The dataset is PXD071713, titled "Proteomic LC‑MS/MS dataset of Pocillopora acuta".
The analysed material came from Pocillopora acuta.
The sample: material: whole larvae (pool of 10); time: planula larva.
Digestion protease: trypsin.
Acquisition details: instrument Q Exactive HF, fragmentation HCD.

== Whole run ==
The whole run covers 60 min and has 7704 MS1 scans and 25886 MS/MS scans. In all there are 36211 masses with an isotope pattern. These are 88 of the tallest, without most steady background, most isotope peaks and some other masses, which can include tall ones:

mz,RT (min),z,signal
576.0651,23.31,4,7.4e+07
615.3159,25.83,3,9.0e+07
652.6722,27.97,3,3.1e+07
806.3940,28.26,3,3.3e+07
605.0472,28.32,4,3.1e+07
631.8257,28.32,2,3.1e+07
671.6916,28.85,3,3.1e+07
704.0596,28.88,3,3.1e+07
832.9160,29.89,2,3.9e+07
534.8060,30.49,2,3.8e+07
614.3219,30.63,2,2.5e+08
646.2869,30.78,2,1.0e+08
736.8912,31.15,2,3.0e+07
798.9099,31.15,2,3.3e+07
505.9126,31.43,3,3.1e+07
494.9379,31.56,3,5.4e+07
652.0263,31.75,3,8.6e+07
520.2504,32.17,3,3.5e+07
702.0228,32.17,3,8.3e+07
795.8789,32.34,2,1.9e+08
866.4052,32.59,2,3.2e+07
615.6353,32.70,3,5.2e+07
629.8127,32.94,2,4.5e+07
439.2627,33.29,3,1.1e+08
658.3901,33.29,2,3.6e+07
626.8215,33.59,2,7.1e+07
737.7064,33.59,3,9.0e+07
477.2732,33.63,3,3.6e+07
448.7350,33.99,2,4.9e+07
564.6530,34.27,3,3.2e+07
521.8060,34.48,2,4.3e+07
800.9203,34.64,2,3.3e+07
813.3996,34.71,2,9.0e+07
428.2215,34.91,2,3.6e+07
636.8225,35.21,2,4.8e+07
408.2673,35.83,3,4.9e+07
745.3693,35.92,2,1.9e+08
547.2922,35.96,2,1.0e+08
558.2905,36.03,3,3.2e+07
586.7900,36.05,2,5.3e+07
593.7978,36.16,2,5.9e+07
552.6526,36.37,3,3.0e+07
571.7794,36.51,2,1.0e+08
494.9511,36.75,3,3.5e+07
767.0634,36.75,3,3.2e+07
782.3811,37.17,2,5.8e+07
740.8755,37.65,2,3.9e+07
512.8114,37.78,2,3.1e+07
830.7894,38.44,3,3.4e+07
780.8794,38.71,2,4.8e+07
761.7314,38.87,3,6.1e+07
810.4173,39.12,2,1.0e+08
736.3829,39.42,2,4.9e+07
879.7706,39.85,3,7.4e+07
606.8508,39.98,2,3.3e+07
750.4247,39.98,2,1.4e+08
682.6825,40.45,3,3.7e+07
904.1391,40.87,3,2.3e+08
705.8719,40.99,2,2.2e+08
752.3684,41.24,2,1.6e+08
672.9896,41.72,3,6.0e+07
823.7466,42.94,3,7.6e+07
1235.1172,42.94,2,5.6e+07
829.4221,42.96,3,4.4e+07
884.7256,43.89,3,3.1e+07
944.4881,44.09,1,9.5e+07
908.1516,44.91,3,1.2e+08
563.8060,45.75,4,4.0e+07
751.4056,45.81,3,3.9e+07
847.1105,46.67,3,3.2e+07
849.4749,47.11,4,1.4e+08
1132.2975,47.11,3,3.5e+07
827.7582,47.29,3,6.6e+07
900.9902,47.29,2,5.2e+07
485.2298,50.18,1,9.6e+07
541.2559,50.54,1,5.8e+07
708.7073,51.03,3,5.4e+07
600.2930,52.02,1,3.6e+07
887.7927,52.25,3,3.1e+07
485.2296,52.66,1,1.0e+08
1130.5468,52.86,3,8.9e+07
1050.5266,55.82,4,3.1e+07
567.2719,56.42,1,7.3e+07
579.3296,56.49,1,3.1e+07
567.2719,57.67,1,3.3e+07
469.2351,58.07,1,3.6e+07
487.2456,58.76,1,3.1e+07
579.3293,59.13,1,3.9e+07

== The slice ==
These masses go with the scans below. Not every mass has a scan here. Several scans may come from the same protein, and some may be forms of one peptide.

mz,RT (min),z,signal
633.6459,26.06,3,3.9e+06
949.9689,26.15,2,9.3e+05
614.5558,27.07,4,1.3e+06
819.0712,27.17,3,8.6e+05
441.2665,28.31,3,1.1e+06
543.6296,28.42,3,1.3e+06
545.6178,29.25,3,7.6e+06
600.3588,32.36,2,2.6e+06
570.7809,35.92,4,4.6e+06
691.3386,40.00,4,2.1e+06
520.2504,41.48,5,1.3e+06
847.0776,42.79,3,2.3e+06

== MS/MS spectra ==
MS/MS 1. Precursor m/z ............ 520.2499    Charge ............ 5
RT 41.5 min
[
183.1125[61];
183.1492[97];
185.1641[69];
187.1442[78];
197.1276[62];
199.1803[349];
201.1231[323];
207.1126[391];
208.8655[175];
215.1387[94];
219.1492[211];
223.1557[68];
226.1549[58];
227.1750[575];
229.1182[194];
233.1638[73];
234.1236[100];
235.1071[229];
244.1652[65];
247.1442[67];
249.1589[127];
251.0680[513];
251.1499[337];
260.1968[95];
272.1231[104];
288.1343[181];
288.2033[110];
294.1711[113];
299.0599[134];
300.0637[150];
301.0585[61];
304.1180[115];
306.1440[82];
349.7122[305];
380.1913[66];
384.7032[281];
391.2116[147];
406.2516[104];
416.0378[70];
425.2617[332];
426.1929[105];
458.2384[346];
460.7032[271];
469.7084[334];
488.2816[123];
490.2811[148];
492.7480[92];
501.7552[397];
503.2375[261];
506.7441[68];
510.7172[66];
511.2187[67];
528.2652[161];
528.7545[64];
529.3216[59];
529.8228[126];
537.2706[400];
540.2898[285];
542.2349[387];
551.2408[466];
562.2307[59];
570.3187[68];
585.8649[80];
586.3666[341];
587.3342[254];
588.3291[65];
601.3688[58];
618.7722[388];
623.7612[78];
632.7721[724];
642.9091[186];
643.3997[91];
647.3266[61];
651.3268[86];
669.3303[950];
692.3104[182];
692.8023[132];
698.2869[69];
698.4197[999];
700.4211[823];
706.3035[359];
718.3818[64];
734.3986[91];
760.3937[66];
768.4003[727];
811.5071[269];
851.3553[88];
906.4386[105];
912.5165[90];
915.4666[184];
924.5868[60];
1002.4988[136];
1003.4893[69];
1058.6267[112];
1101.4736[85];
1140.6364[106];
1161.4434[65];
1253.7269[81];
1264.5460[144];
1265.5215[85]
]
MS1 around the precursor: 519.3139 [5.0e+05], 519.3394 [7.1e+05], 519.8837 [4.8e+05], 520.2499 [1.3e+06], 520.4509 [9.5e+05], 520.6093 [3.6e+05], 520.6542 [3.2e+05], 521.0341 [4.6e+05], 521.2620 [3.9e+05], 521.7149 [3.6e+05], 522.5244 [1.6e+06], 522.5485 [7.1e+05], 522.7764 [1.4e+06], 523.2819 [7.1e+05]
Assignments:
mz,ion
288.2033,y2 +IR
425.2617,y3 +H
540.2898,y4 +D
669.3303,y5 +E
768.4003,y6 +V
384.7032,y6 2+
915.4666,y7 +F
458.2384,y7 2+
1002.4988,y8 +S
501.7552,y8 2+
537.2706,y9 2+ +A
251.1499,b2 +LH
380.1913,b3 +E
426.1929,b7 2+
469.7084,b8 2+ +S
1101.4736,b9 +Y
551.2408,b9 2+
1264.5460,b10 +Y
632.7721,b10 2+
706.3035,b11 2+ +F
651.3268,y5-H2O
492.7480,y8-H2O 2+
528.2652,y9-H2O 2+
528.7545,y9-NH3 2+
460.7032,b8-H2O 2+
542.2349,b9-H2O 2+
623.7612,b10-H2O 2+
223.1557,a2
201.1231,internal-VE-CO
207.1126,internal-SF-CO
219.1492,internal-FV-CO
229.1182,internal-VE
235.1071,internal-SF
247.1442,internal-FV
288.1343,internal-ASF-H2O
306.1440,internal-ASF
Top hit: LHEGYNHSYYFIASFVEDHIR, probability 99%
From: S-formylglutathione hydrolase (pdam_00006312, A0A3M6UT97, Pocillopora damicornis)

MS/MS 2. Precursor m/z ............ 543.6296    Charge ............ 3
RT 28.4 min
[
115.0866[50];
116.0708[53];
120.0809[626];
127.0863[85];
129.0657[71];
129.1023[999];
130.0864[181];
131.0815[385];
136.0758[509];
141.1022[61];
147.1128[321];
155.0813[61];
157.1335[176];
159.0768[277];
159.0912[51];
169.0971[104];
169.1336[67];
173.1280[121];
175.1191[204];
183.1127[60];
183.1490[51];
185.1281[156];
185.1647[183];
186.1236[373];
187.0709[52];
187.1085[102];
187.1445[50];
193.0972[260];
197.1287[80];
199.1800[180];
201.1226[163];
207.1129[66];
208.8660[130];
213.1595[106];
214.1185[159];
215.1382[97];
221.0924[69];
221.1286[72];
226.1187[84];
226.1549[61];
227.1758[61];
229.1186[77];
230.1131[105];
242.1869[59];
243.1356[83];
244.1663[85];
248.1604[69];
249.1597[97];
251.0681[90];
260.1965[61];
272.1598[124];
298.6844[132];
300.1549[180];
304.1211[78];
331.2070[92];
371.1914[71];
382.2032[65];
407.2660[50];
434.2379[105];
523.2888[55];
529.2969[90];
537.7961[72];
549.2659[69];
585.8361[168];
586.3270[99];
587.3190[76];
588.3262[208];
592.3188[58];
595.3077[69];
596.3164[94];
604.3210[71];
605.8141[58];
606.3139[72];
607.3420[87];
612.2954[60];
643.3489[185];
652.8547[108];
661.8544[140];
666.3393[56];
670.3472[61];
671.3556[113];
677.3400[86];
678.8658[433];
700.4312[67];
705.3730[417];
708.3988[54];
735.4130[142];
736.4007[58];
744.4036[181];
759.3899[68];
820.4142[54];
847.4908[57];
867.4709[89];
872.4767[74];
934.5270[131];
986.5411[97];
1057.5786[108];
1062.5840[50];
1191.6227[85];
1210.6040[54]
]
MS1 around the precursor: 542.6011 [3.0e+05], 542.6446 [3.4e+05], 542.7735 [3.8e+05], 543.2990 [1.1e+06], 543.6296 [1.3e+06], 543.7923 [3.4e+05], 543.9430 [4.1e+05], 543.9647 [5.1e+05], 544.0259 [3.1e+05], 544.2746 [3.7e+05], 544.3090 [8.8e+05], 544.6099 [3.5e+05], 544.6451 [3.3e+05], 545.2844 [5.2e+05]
Assignments:
mz,ion
147.1128,y1 +K
260.1965,y2 +L
407.2660,y3 +F
607.3420,y5 +AE
744.4036,y6 +H
986.5411,y8 +NK
1057.5786,y9 +A
529.2969,y9 2+
585.8361,y10 2+ +L
643.3489,y11 2+ +D
678.8658,y12 2+ +A
735.4130,y13 2+ +I
159.0768,b2 +SA
272.1598,b3 +I
129.1023,y1-H2O
130.0864,y1-NH3
242.1869,y2-H2O
670.3472,y12-NH3 2+
434.2379,b9-NH3 2+
131.0815,a2
244.1663,a3
300.1549,internal-IAD
371.1914,internal-AIAD
120.0809,Imm-F
Top hit: SAIADLANKHAEFLK picked at isotope +1, probability 99%
From: Aconitate hydratase, mitochondrial (PMEA_00002041, A0AAU9W8J2, Pocillopora meandrina)

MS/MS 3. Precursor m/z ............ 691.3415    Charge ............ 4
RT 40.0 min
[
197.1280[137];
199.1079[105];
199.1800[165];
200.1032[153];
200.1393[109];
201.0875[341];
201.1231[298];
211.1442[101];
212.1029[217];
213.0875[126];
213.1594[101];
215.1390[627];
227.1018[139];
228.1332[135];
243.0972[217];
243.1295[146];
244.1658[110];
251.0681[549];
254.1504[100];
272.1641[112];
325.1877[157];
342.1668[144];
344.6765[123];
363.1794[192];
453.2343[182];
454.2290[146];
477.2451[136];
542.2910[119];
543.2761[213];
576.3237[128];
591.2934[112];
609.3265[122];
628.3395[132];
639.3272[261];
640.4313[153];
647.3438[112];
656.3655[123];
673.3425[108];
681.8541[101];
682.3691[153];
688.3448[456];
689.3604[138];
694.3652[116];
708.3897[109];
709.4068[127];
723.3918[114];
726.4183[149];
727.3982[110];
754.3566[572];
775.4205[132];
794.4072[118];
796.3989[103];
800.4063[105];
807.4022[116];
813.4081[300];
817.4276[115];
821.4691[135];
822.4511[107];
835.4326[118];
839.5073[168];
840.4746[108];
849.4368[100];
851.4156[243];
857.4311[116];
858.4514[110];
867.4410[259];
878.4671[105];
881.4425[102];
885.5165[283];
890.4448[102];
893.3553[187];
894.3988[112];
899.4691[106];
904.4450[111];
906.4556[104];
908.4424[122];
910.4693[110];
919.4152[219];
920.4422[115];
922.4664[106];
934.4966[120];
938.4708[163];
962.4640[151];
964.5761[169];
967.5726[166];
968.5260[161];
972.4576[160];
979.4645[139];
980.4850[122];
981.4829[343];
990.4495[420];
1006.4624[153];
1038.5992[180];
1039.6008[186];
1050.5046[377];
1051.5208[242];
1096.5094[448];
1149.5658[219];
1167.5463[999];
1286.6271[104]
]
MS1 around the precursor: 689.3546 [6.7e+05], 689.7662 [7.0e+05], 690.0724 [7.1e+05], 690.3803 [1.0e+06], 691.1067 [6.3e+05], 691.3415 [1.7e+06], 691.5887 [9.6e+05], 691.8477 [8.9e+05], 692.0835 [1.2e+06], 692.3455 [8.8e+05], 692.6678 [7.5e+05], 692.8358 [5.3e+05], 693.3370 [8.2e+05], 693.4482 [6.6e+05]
Assignments:
mz,ion
363.1794,y3 +MGR
591.2934,y5 +LD
688.3448,y6 +P
344.6765,y6 2+
851.4156,y7 +Y
979.4645,y8 +Q
1050.5046,y9 +A
1149.5658,y10 +V
1286.6271,y11 +H
813.4081,y14 2+ +PEI
922.4664,y16 2+ +AF
919.4152,b9
990.4495,b10 +A
972.4576,b10-H2O
962.4640,a10
Top hit: KLEDFGDGGAFPEIHVAQYPLDMGR, probability 90%
From: SKI-interacting protein SKIP SNW domain-containing protein (pdam_00015813, A0A3M6T5S4, Pocillopora damicornis)

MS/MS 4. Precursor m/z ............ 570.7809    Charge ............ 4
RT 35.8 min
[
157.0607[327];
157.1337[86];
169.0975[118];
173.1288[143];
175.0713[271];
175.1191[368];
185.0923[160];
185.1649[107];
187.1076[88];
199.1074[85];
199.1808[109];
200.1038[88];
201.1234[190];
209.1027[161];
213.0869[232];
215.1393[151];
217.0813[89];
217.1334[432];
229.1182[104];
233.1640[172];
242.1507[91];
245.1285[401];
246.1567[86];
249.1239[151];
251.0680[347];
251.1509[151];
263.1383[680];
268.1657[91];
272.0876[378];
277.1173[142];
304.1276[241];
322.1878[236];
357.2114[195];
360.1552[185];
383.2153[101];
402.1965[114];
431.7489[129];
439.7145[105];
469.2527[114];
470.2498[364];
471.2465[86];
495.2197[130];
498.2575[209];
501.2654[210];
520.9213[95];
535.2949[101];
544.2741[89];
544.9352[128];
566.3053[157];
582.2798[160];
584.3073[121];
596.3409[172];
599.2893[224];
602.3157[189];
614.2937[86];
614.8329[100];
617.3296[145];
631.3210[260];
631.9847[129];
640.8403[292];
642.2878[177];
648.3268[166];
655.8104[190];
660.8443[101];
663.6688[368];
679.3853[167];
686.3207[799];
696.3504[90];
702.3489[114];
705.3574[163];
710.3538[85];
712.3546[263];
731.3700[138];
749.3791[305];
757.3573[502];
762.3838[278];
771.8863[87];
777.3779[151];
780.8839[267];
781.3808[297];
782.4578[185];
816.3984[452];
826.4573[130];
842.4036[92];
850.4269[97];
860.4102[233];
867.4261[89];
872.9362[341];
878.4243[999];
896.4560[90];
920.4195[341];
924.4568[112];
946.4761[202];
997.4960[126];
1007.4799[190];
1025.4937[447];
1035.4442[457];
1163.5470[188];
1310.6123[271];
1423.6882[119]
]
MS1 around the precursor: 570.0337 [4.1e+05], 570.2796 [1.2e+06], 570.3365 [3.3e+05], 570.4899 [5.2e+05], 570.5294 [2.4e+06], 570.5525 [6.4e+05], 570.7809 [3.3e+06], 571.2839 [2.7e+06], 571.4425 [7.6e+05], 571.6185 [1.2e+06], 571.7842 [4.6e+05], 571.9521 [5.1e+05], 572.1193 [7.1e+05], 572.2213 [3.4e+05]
Assignments:
mz,ion
175.1191,y1 +R
246.1567,y2 +A
383.2153,y3 +H
470.2498,y4 +S
599.2893,y5 +E
686.3207,y6 +S
757.3573,y7 +A
920.4195,y8 +Y
1035.4442,y9 +D
1163.5470,y10 +K
582.2798,y10 2+
1310.6123,y11 +F
655.8104,y11 2+
1423.6882,y12 +L
712.3546,y12 2+
780.8839,y13 2+ +H
520.9213,y13 3+
816.3984,y14 2+ +A
872.9362,y15 2+ +I
946.4761,y16 2+ +F
631.3210,y16 3+
663.6688,y17 3+ +P
175.0713,b2 +SS
771.8863,y13-H2O 2+
157.0607,b2-H2O
272.0876,b3-H2O
322.1878,internal-IAH
360.1552,internal-DPF
469.2527,internal-FIAH
566.3053,internal-PFIAH
781.3808,y13 2+ M+1
Top hit: SSDPFIAHLFKDYASESHAR picked at isotope +2, probability 99%
From: Myosin motor domain-containing protein (pdam_00004233, A0A3M6UH47, Pocillopora damicornis)

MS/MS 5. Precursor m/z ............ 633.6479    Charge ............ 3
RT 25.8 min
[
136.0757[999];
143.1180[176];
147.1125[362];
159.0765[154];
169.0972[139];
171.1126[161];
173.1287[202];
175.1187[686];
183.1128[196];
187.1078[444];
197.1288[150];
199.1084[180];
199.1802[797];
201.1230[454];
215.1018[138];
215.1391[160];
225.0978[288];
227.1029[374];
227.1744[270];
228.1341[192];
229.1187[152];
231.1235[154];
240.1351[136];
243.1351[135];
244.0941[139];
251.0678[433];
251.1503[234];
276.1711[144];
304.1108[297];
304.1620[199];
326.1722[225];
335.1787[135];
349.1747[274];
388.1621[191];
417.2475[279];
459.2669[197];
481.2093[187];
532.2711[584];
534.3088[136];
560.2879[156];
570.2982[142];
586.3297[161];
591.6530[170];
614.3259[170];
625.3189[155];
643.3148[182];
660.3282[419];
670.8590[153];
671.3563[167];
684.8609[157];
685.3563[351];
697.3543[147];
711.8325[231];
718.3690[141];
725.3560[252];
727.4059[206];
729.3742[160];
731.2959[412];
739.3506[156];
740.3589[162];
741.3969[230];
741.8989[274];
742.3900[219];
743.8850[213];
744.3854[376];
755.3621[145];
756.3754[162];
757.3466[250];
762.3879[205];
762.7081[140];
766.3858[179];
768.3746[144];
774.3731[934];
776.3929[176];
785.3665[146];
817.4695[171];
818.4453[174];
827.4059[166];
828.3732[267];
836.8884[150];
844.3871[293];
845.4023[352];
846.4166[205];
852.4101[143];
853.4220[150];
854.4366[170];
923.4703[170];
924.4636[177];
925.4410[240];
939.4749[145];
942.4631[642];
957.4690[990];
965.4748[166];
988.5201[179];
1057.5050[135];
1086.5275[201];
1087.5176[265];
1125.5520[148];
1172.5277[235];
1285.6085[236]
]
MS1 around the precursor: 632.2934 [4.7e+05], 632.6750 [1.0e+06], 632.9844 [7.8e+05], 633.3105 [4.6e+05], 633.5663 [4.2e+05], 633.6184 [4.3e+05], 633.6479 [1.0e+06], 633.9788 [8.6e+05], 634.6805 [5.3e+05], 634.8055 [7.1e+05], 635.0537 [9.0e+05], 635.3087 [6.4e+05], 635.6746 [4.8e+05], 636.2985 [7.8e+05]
Assignments:
mz,ion
175.1187,y1 +R
304.1620,y2 +E
417.2475,y3 +I
532.2711,y4 +D
660.3282,y5 +Q
774.3731,y6 +N
845.4023,y7 +A
942.4631,y8 +P
1057.5050,y9 +D
1172.5277,y10 +D
1285.6085,y11 +L
643.3148,y11 2+
711.8325,y12 2+ +H
755.3621,y13 2+ +S
836.8884,y14 2+ +Y
227.1744,b2 +IL
614.3259,b5 +YSH
727.4059,b6 +L
957.4690,b8 +DD
1125.5520,b10 +PA
756.3754,y6-H2O
757.3466,y6-NH3
827.4059,y7-H2O
828.3732,y7-NH3
924.4636,y8-H2O
925.4410,y8-NH3
459.2669,b4-H2O
939.4749,b8-H2O
199.1802,a2
586.3297,a5
169.0972,internal-PA
201.1230,internal-LD-CO
215.1391,internal-IE-CO
225.0978,internal-SH
229.1187,internal-LD
243.1351,internal-IE
244.0941,internal-QD
251.1503,internal-HL
388.1621,internal-YSH
136.0757,Imm-Y
Top hit: ILYSHLDDPANQDIER, probability 99%
From: Aconitate hydratase, mitochondrial (PMEA_00002041, A0AAU9W8J2, Pocillopora meandrina)

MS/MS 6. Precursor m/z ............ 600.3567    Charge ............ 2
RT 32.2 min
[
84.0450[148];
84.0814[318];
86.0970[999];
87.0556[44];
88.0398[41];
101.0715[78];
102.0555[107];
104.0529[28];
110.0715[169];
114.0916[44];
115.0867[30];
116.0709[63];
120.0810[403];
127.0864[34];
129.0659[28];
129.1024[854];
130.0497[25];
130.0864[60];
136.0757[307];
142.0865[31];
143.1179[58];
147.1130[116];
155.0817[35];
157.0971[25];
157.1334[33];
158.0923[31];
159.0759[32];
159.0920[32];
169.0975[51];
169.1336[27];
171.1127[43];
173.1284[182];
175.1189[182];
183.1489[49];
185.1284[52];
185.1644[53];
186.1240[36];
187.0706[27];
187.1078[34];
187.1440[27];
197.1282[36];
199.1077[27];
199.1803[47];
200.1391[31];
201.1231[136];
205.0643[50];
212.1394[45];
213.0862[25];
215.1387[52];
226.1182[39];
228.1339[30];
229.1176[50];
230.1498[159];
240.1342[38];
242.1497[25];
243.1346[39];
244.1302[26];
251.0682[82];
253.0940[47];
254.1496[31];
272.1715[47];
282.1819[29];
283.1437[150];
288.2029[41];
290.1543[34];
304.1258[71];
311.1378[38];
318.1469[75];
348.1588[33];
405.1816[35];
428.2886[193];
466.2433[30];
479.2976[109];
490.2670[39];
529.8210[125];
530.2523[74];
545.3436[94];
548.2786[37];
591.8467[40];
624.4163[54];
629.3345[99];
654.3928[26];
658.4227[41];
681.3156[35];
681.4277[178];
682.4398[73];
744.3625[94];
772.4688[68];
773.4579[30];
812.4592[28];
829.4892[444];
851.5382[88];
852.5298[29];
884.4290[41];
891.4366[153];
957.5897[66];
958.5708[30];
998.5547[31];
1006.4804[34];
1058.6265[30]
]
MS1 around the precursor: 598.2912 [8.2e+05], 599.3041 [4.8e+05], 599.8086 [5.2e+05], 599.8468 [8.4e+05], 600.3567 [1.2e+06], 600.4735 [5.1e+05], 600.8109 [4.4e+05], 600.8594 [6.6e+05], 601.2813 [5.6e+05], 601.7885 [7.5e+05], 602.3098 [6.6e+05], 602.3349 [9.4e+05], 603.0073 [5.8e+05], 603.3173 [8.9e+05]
Assignments:
mz,ion
175.1189,y1 +R
288.2029,y2 +L
545.3436,y5 +SAV
658.4227,y6 +L
772.4688,y7 +N
829.4892,y8 +G
957.5897,y9 +K
479.2976,y9 2+
1058.6265,y10 +T
529.8210,y10 2+
142.0865,b1 +[+42.0106]-V
243.1346,b2 +T
158.0923,y1-NH3
812.4592,y8-NH3
114.0916,a1
215.1387,a2
591.8467,precursor-NH3 2+
84.0814,Imm-K-NH3
86.0970,Imm-L/I
87.0556,Imm-N
Top hit: [+42.0106]-VTKGNLSAVLR, probability 99%
From: Sorbitol dehydrogenase (PMEA_00009071, A0AAU9WPD7, Pocillopora meandrina)

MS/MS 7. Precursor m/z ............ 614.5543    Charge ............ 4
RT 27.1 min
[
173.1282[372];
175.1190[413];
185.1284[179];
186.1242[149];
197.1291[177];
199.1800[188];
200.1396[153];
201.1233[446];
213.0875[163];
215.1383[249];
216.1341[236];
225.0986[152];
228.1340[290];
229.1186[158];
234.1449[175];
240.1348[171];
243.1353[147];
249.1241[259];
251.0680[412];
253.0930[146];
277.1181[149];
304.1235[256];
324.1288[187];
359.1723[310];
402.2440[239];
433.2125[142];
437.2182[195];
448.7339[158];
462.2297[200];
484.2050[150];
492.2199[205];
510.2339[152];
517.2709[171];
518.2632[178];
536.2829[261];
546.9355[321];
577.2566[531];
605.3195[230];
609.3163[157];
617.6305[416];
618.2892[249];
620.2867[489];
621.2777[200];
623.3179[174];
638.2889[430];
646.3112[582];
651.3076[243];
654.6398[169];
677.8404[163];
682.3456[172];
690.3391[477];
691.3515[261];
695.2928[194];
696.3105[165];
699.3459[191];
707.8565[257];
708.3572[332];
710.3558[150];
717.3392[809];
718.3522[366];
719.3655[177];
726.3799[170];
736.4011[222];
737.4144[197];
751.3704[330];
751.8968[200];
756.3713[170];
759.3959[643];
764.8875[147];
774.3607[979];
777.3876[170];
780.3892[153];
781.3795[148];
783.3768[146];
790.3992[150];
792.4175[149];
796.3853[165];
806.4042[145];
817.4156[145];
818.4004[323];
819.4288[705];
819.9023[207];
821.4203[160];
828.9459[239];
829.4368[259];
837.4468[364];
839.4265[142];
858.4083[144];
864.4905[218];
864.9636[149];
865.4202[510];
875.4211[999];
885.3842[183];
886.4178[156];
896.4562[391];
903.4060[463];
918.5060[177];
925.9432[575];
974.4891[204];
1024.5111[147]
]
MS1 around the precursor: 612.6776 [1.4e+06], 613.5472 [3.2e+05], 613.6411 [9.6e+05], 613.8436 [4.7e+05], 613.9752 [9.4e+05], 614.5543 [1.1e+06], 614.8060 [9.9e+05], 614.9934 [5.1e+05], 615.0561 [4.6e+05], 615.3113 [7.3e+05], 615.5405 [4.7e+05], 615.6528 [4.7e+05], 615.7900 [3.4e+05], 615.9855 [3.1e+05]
Assignments:
mz,ion
175.1190,y1 +R
402.2440,y3 +NI
517.2709,y4 +D
646.3112,y5 +E
759.3959,y6 +L
896.4562,y7 +H
448.7339,y7 2+
1024.5111,y8 +Q
651.3076,y10 2+ +NY
707.8565,y11 2+ +L
819.9023,y13 2+ +SH
546.9355,y13 3+
925.9432,y15 2+ +PD
617.6305,y15 3+
781.3795,y19 3+
201.1233,b2 +LS
605.3195,b5 +KFE
817.4156,b7 +PD
780.3892,b13 2+
699.3459,y11-NH3 2+
886.4178,b8-H2O
173.1282,a2
708.3572,y11 2+ M+1
Top hit: LSKFEPDSHLNYQHLEDNIR, probability 99%
From: Aconitate hydratase, mitochondrial (PMEA_00002041, A0AAU9W8J2, Pocillopora meandrina)

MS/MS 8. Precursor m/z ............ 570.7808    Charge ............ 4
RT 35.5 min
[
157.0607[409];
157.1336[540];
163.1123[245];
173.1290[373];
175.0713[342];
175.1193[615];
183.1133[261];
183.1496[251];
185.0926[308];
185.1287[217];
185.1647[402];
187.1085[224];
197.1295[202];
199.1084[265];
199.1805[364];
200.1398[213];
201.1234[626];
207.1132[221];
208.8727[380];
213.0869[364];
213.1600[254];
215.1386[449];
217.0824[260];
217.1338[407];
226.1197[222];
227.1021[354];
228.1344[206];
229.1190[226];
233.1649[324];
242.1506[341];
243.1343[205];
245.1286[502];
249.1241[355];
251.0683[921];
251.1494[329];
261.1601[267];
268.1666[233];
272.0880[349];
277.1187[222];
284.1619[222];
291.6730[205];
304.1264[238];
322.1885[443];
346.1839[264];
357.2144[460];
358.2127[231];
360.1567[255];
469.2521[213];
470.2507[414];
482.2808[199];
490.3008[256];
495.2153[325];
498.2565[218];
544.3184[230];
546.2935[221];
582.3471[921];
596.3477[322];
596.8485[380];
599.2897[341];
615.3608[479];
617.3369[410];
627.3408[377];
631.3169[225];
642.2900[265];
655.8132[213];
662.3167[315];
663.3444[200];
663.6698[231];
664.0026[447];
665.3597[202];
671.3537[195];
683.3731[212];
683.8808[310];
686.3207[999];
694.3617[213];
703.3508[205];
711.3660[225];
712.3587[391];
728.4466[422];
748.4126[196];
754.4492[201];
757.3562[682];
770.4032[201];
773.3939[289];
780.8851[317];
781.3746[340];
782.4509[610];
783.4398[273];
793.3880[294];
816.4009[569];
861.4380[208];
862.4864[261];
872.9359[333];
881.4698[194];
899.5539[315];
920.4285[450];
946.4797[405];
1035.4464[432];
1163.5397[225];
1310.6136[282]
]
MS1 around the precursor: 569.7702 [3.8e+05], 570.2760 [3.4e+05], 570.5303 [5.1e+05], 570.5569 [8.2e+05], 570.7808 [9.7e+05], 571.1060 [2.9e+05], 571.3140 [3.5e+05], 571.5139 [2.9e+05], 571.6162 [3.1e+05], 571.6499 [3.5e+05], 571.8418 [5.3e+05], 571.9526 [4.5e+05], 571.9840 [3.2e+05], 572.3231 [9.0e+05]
Assignments:
mz,ion
175.1193,y1 +R
470.2507,y4 +SHA
599.2897,y5 +E
686.3207,y6 +S
757.3562,y7 +A
920.4285,y8 +Y
1035.4464,y9 +D
1163.5397,y10 +K
1310.6136,y11 +F
655.8132,y11 2+
712.3587,y12 2+ +L
780.8851,y13 2+ +H
816.4009,y14 2+ +A
872.9359,y15 2+ +I
946.4797,y16 2+ +F
631.3169,y16 3+
663.6698,y17 3+ +P
175.0713,b2 +SS
703.3508,y12-H2O 2+
157.0607,b2-H2O
272.0880,b3-H2O
322.1885,internal-IAH
358.2127,internal-PFI
360.1567,internal-DPF
664.0026,y17 3+ M+1
Top hit: SSDPFIAHLFKDYASESHAR picked at isotope +2, probability 99%
From: Myosin motor domain-containing protein (pdam_00004233, A0A3M6UH47, Pocillopora damicornis)

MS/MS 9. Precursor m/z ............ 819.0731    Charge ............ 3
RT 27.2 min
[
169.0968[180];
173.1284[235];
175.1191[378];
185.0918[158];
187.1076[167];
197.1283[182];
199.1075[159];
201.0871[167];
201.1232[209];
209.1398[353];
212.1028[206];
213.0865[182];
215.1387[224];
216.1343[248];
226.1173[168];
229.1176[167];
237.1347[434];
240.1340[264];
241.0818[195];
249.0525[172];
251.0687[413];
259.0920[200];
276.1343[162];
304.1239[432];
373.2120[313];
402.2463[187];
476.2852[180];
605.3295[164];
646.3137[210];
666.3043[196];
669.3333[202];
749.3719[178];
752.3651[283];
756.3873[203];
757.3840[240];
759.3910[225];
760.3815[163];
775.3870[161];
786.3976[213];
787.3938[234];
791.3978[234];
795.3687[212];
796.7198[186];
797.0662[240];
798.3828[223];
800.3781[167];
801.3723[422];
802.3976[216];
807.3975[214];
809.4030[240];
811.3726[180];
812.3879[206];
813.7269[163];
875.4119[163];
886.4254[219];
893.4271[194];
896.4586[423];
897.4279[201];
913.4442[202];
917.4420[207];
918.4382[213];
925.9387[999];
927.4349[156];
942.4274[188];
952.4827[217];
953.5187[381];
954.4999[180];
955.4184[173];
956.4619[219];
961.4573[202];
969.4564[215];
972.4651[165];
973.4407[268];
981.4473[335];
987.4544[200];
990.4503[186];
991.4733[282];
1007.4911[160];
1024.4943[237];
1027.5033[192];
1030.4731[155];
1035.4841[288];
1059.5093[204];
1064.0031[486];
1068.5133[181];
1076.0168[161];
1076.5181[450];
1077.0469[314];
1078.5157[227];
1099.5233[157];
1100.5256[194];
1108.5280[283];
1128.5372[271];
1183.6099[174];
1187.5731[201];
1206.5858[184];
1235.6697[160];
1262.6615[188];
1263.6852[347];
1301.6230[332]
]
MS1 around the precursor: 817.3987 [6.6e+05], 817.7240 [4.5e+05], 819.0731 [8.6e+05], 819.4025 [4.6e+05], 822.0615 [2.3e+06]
The same neutral mass as scan 7, in a different charge state and at about the same time. Recurring here: scan 7's b2, b5, y1, y3, y5, y6, y7 and y15 2+.
Assignments:
mz,ion
175.1191,y1 +R
402.2463,y3 +NI
646.3137,y5 +ED
759.3910,y6 +L
896.4586,y7 +H
1187.5731,y9 +YQ
1301.6230,y10 +N
925.9387,y15 2+
990.4503,y16 2+ +E
1064.0031,y17 2+ +F
752.3651,y18 3+ +K
201.1232,b2 +LS
476.2852,b4 +KF
605.3295,b5 +E
1007.4911,y8-NH3
917.4420,y15-NH3 2+
981.4473,y16-H2O 2+
800.3781,b7-NH3
886.4254,b8-H2O
961.4573,b16-NH3 2+
173.1284,a2
Top hit: LSKFEPDSHLNYQHLEDNIR, probability 99%
From: Aconitate hydratase, mitochondrial (PMEA_00002041, A0AAU9W8J2, Pocillopora meandrina)

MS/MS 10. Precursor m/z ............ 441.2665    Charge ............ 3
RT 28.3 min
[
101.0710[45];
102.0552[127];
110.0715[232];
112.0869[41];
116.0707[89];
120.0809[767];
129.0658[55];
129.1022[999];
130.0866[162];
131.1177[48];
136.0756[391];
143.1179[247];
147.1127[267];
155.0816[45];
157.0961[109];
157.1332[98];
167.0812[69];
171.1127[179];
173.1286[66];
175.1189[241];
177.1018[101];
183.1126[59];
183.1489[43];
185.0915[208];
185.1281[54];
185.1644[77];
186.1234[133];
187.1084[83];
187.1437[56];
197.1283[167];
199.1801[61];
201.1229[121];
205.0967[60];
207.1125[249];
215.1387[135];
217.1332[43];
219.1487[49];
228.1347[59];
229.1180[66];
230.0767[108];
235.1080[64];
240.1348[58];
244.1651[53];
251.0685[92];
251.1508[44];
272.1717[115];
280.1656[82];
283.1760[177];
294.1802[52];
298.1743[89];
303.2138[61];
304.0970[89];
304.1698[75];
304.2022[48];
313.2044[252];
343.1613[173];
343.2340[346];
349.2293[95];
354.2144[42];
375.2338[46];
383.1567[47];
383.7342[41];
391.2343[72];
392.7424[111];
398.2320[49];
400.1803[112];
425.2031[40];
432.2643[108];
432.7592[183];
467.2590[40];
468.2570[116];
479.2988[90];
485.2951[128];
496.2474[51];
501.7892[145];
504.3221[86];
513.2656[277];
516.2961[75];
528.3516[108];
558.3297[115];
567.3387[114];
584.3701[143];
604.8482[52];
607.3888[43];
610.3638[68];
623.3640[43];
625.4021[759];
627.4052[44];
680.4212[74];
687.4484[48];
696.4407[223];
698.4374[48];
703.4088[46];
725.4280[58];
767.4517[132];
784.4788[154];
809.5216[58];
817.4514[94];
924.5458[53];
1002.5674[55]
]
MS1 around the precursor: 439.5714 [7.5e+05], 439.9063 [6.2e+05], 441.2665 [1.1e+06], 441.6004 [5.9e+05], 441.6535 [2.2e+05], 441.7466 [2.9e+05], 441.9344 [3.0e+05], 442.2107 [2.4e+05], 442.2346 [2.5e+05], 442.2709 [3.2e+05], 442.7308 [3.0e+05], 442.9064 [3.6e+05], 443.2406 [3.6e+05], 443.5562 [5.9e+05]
Assignments:
mz,ion
147.1127,y1 +K
343.2340,y3 +PV
528.3516,y5 +GK
625.4021,y6 +P
313.2044,y6 2+
696.4407,y7 +A
809.5216,y8 +L
924.5458,y9 +D
604.8482,y12 2+ +GLN
171.1127,b2 +LG
513.2656,b5 +LND
129.1022,y1-H2O
130.0866,y1-NH3
567.3387,y11-H2O 2+
143.1179,a2
283.1760,internal-PGK
343.1613,internal-LND
354.2144,internal-APGK
400.1803,internal-GLND
479.2988,internal-PGKPV
Top hit: LGLNDLAPGKPVK, probability 99%
From: Aconitate hydratase, mitochondrial (PMEA_00002041, A0AAU9W8J2, Pocillopora meandrina)

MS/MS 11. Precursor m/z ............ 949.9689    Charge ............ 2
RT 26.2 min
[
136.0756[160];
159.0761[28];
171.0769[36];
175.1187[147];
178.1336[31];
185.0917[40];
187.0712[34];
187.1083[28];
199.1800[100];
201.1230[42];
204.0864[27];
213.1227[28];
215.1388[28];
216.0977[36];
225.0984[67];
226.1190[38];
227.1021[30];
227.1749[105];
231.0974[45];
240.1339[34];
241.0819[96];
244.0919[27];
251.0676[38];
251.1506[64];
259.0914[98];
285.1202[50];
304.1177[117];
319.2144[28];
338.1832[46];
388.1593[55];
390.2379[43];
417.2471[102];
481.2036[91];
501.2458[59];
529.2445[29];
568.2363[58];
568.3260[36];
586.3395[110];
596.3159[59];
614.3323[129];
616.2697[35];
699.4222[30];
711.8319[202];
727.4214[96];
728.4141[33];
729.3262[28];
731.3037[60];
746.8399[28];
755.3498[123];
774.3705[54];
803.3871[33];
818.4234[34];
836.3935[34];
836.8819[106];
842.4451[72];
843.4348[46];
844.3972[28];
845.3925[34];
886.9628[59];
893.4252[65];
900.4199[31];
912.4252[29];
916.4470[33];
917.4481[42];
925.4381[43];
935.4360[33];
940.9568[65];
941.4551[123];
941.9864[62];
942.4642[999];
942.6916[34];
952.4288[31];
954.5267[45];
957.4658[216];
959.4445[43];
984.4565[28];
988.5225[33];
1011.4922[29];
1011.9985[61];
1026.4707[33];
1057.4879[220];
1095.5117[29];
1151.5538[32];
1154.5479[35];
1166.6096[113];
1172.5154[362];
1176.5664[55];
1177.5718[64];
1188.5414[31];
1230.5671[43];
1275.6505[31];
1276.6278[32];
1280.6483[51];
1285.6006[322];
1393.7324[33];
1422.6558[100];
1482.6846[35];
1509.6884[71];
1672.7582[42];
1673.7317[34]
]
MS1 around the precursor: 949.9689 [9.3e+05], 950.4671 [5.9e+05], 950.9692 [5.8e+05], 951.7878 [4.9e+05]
Same neutral mass as scan 5, at another charge and at about the same time. Recurring here: that scan's y6, y8, y9, y10, y11, y12 2+, y13 2+ and y14 2+.
Assignments:
mz,ion
175.1187,y1 +R
417.2471,y3 +IE
774.3705,y6 +NQD
942.4642,y8 +PA
1057.4879,y9 +D
529.2445,y9 2+
1172.5154,y10 +D
1285.6006,y11 +L
1422.6558,y12 +H
711.8319,y12 2+
1509.6884,y13 +S
755.3498,y13 2+
1672.7582,y14 +Y
836.8819,y14 2+
893.4252,y15 2+ +L
227.1749,b2 +IL
390.2379,b3 +Y
614.3323,b5 +SH
727.4214,b6 +L
842.4451,b7 +D
957.4658,b8 +D
1482.6846,b13
925.4381,y8-NH3
746.8399,y13-NH3 2+
596.3159,b5-H2O
199.1800,a2
699.4222,a6
940.9568,precursor-H2O 2+
941.4551,precursor-NH3 2+
216.0977,internal-QD-CO
225.0984,internal-SH
244.0919,internal-QD
251.1506,internal-HL
338.1832,internal-SHL
388.1593,internal-YSH
481.2036,internal-HLDD
501.2458,internal-LYSH
136.0756,Imm-Y
Top hit: ILYSHLDDPANQDIER, probability 99%
From: Aconitate hydratase, mitochondrial (PMEA_00002041, A0AAU9W8J2, Pocillopora meandrina)

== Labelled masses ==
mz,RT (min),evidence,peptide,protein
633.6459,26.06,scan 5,ILYSHLDDPANQDIER,"Aconitate hydratase, mitochondrial (A0AAU9W8J2)"
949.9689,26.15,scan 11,ILYSHLDDPANQDIER,"Aconitate hydratase, mitochondrial (A0AAU9W8J2)"
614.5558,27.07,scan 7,LSKFEPDSHLNYQHLEDNIR,"Aconitate hydratase, mitochondrial (A0AAU9W8J2)"
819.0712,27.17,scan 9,LSKFEPDSHLNYQHLEDNIR,"Aconitate hydratase, mitochondrial (A0AAU9W8J2)"
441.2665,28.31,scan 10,LGLNDLAPGKPVK,"Aconitate hydratase, mitochondrial (A0AAU9W8J2)"
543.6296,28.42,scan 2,SAIADLANKHAEFLK picked at isotope +1,"Aconitate hydratase, mitochondrial (A0AAU9W8J2)"
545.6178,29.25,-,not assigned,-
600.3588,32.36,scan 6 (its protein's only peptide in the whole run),[+42.0106]-VTKGNLSAVLR,Sorbitol dehydrogenase (A0AAU9WPD7) (rests on one peptide)
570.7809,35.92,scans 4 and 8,SSDPFIAHLFKDYASESHAR picked at isotope +2,Myosin motor domain-containing protein (A0A3M6UH47)
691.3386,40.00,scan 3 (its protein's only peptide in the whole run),KLEDFGDGGAFPEIHVAQYPLDMGR,SKI-interacting protein SKIP SNW domain-containing protein (A0A3M6T5S4) (rests on one peptide)
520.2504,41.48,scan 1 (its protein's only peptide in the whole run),LHEGYNHSYYFIASFVEDHIR,S-formylglutathione hydrolase (A0A3M6UT97) (rests on one peptide)
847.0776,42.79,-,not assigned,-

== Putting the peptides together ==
- Scans 2, 5, 7, 9, 10 and 11: 4 peptides of Aconitate hydratase, mitochondrial (PMEA_00002041, A0AAU9W8J2, Pocillopora meandrina). These scans cover residues 35-54, 70-85, 314-328 and 728-740 of its 781 residues.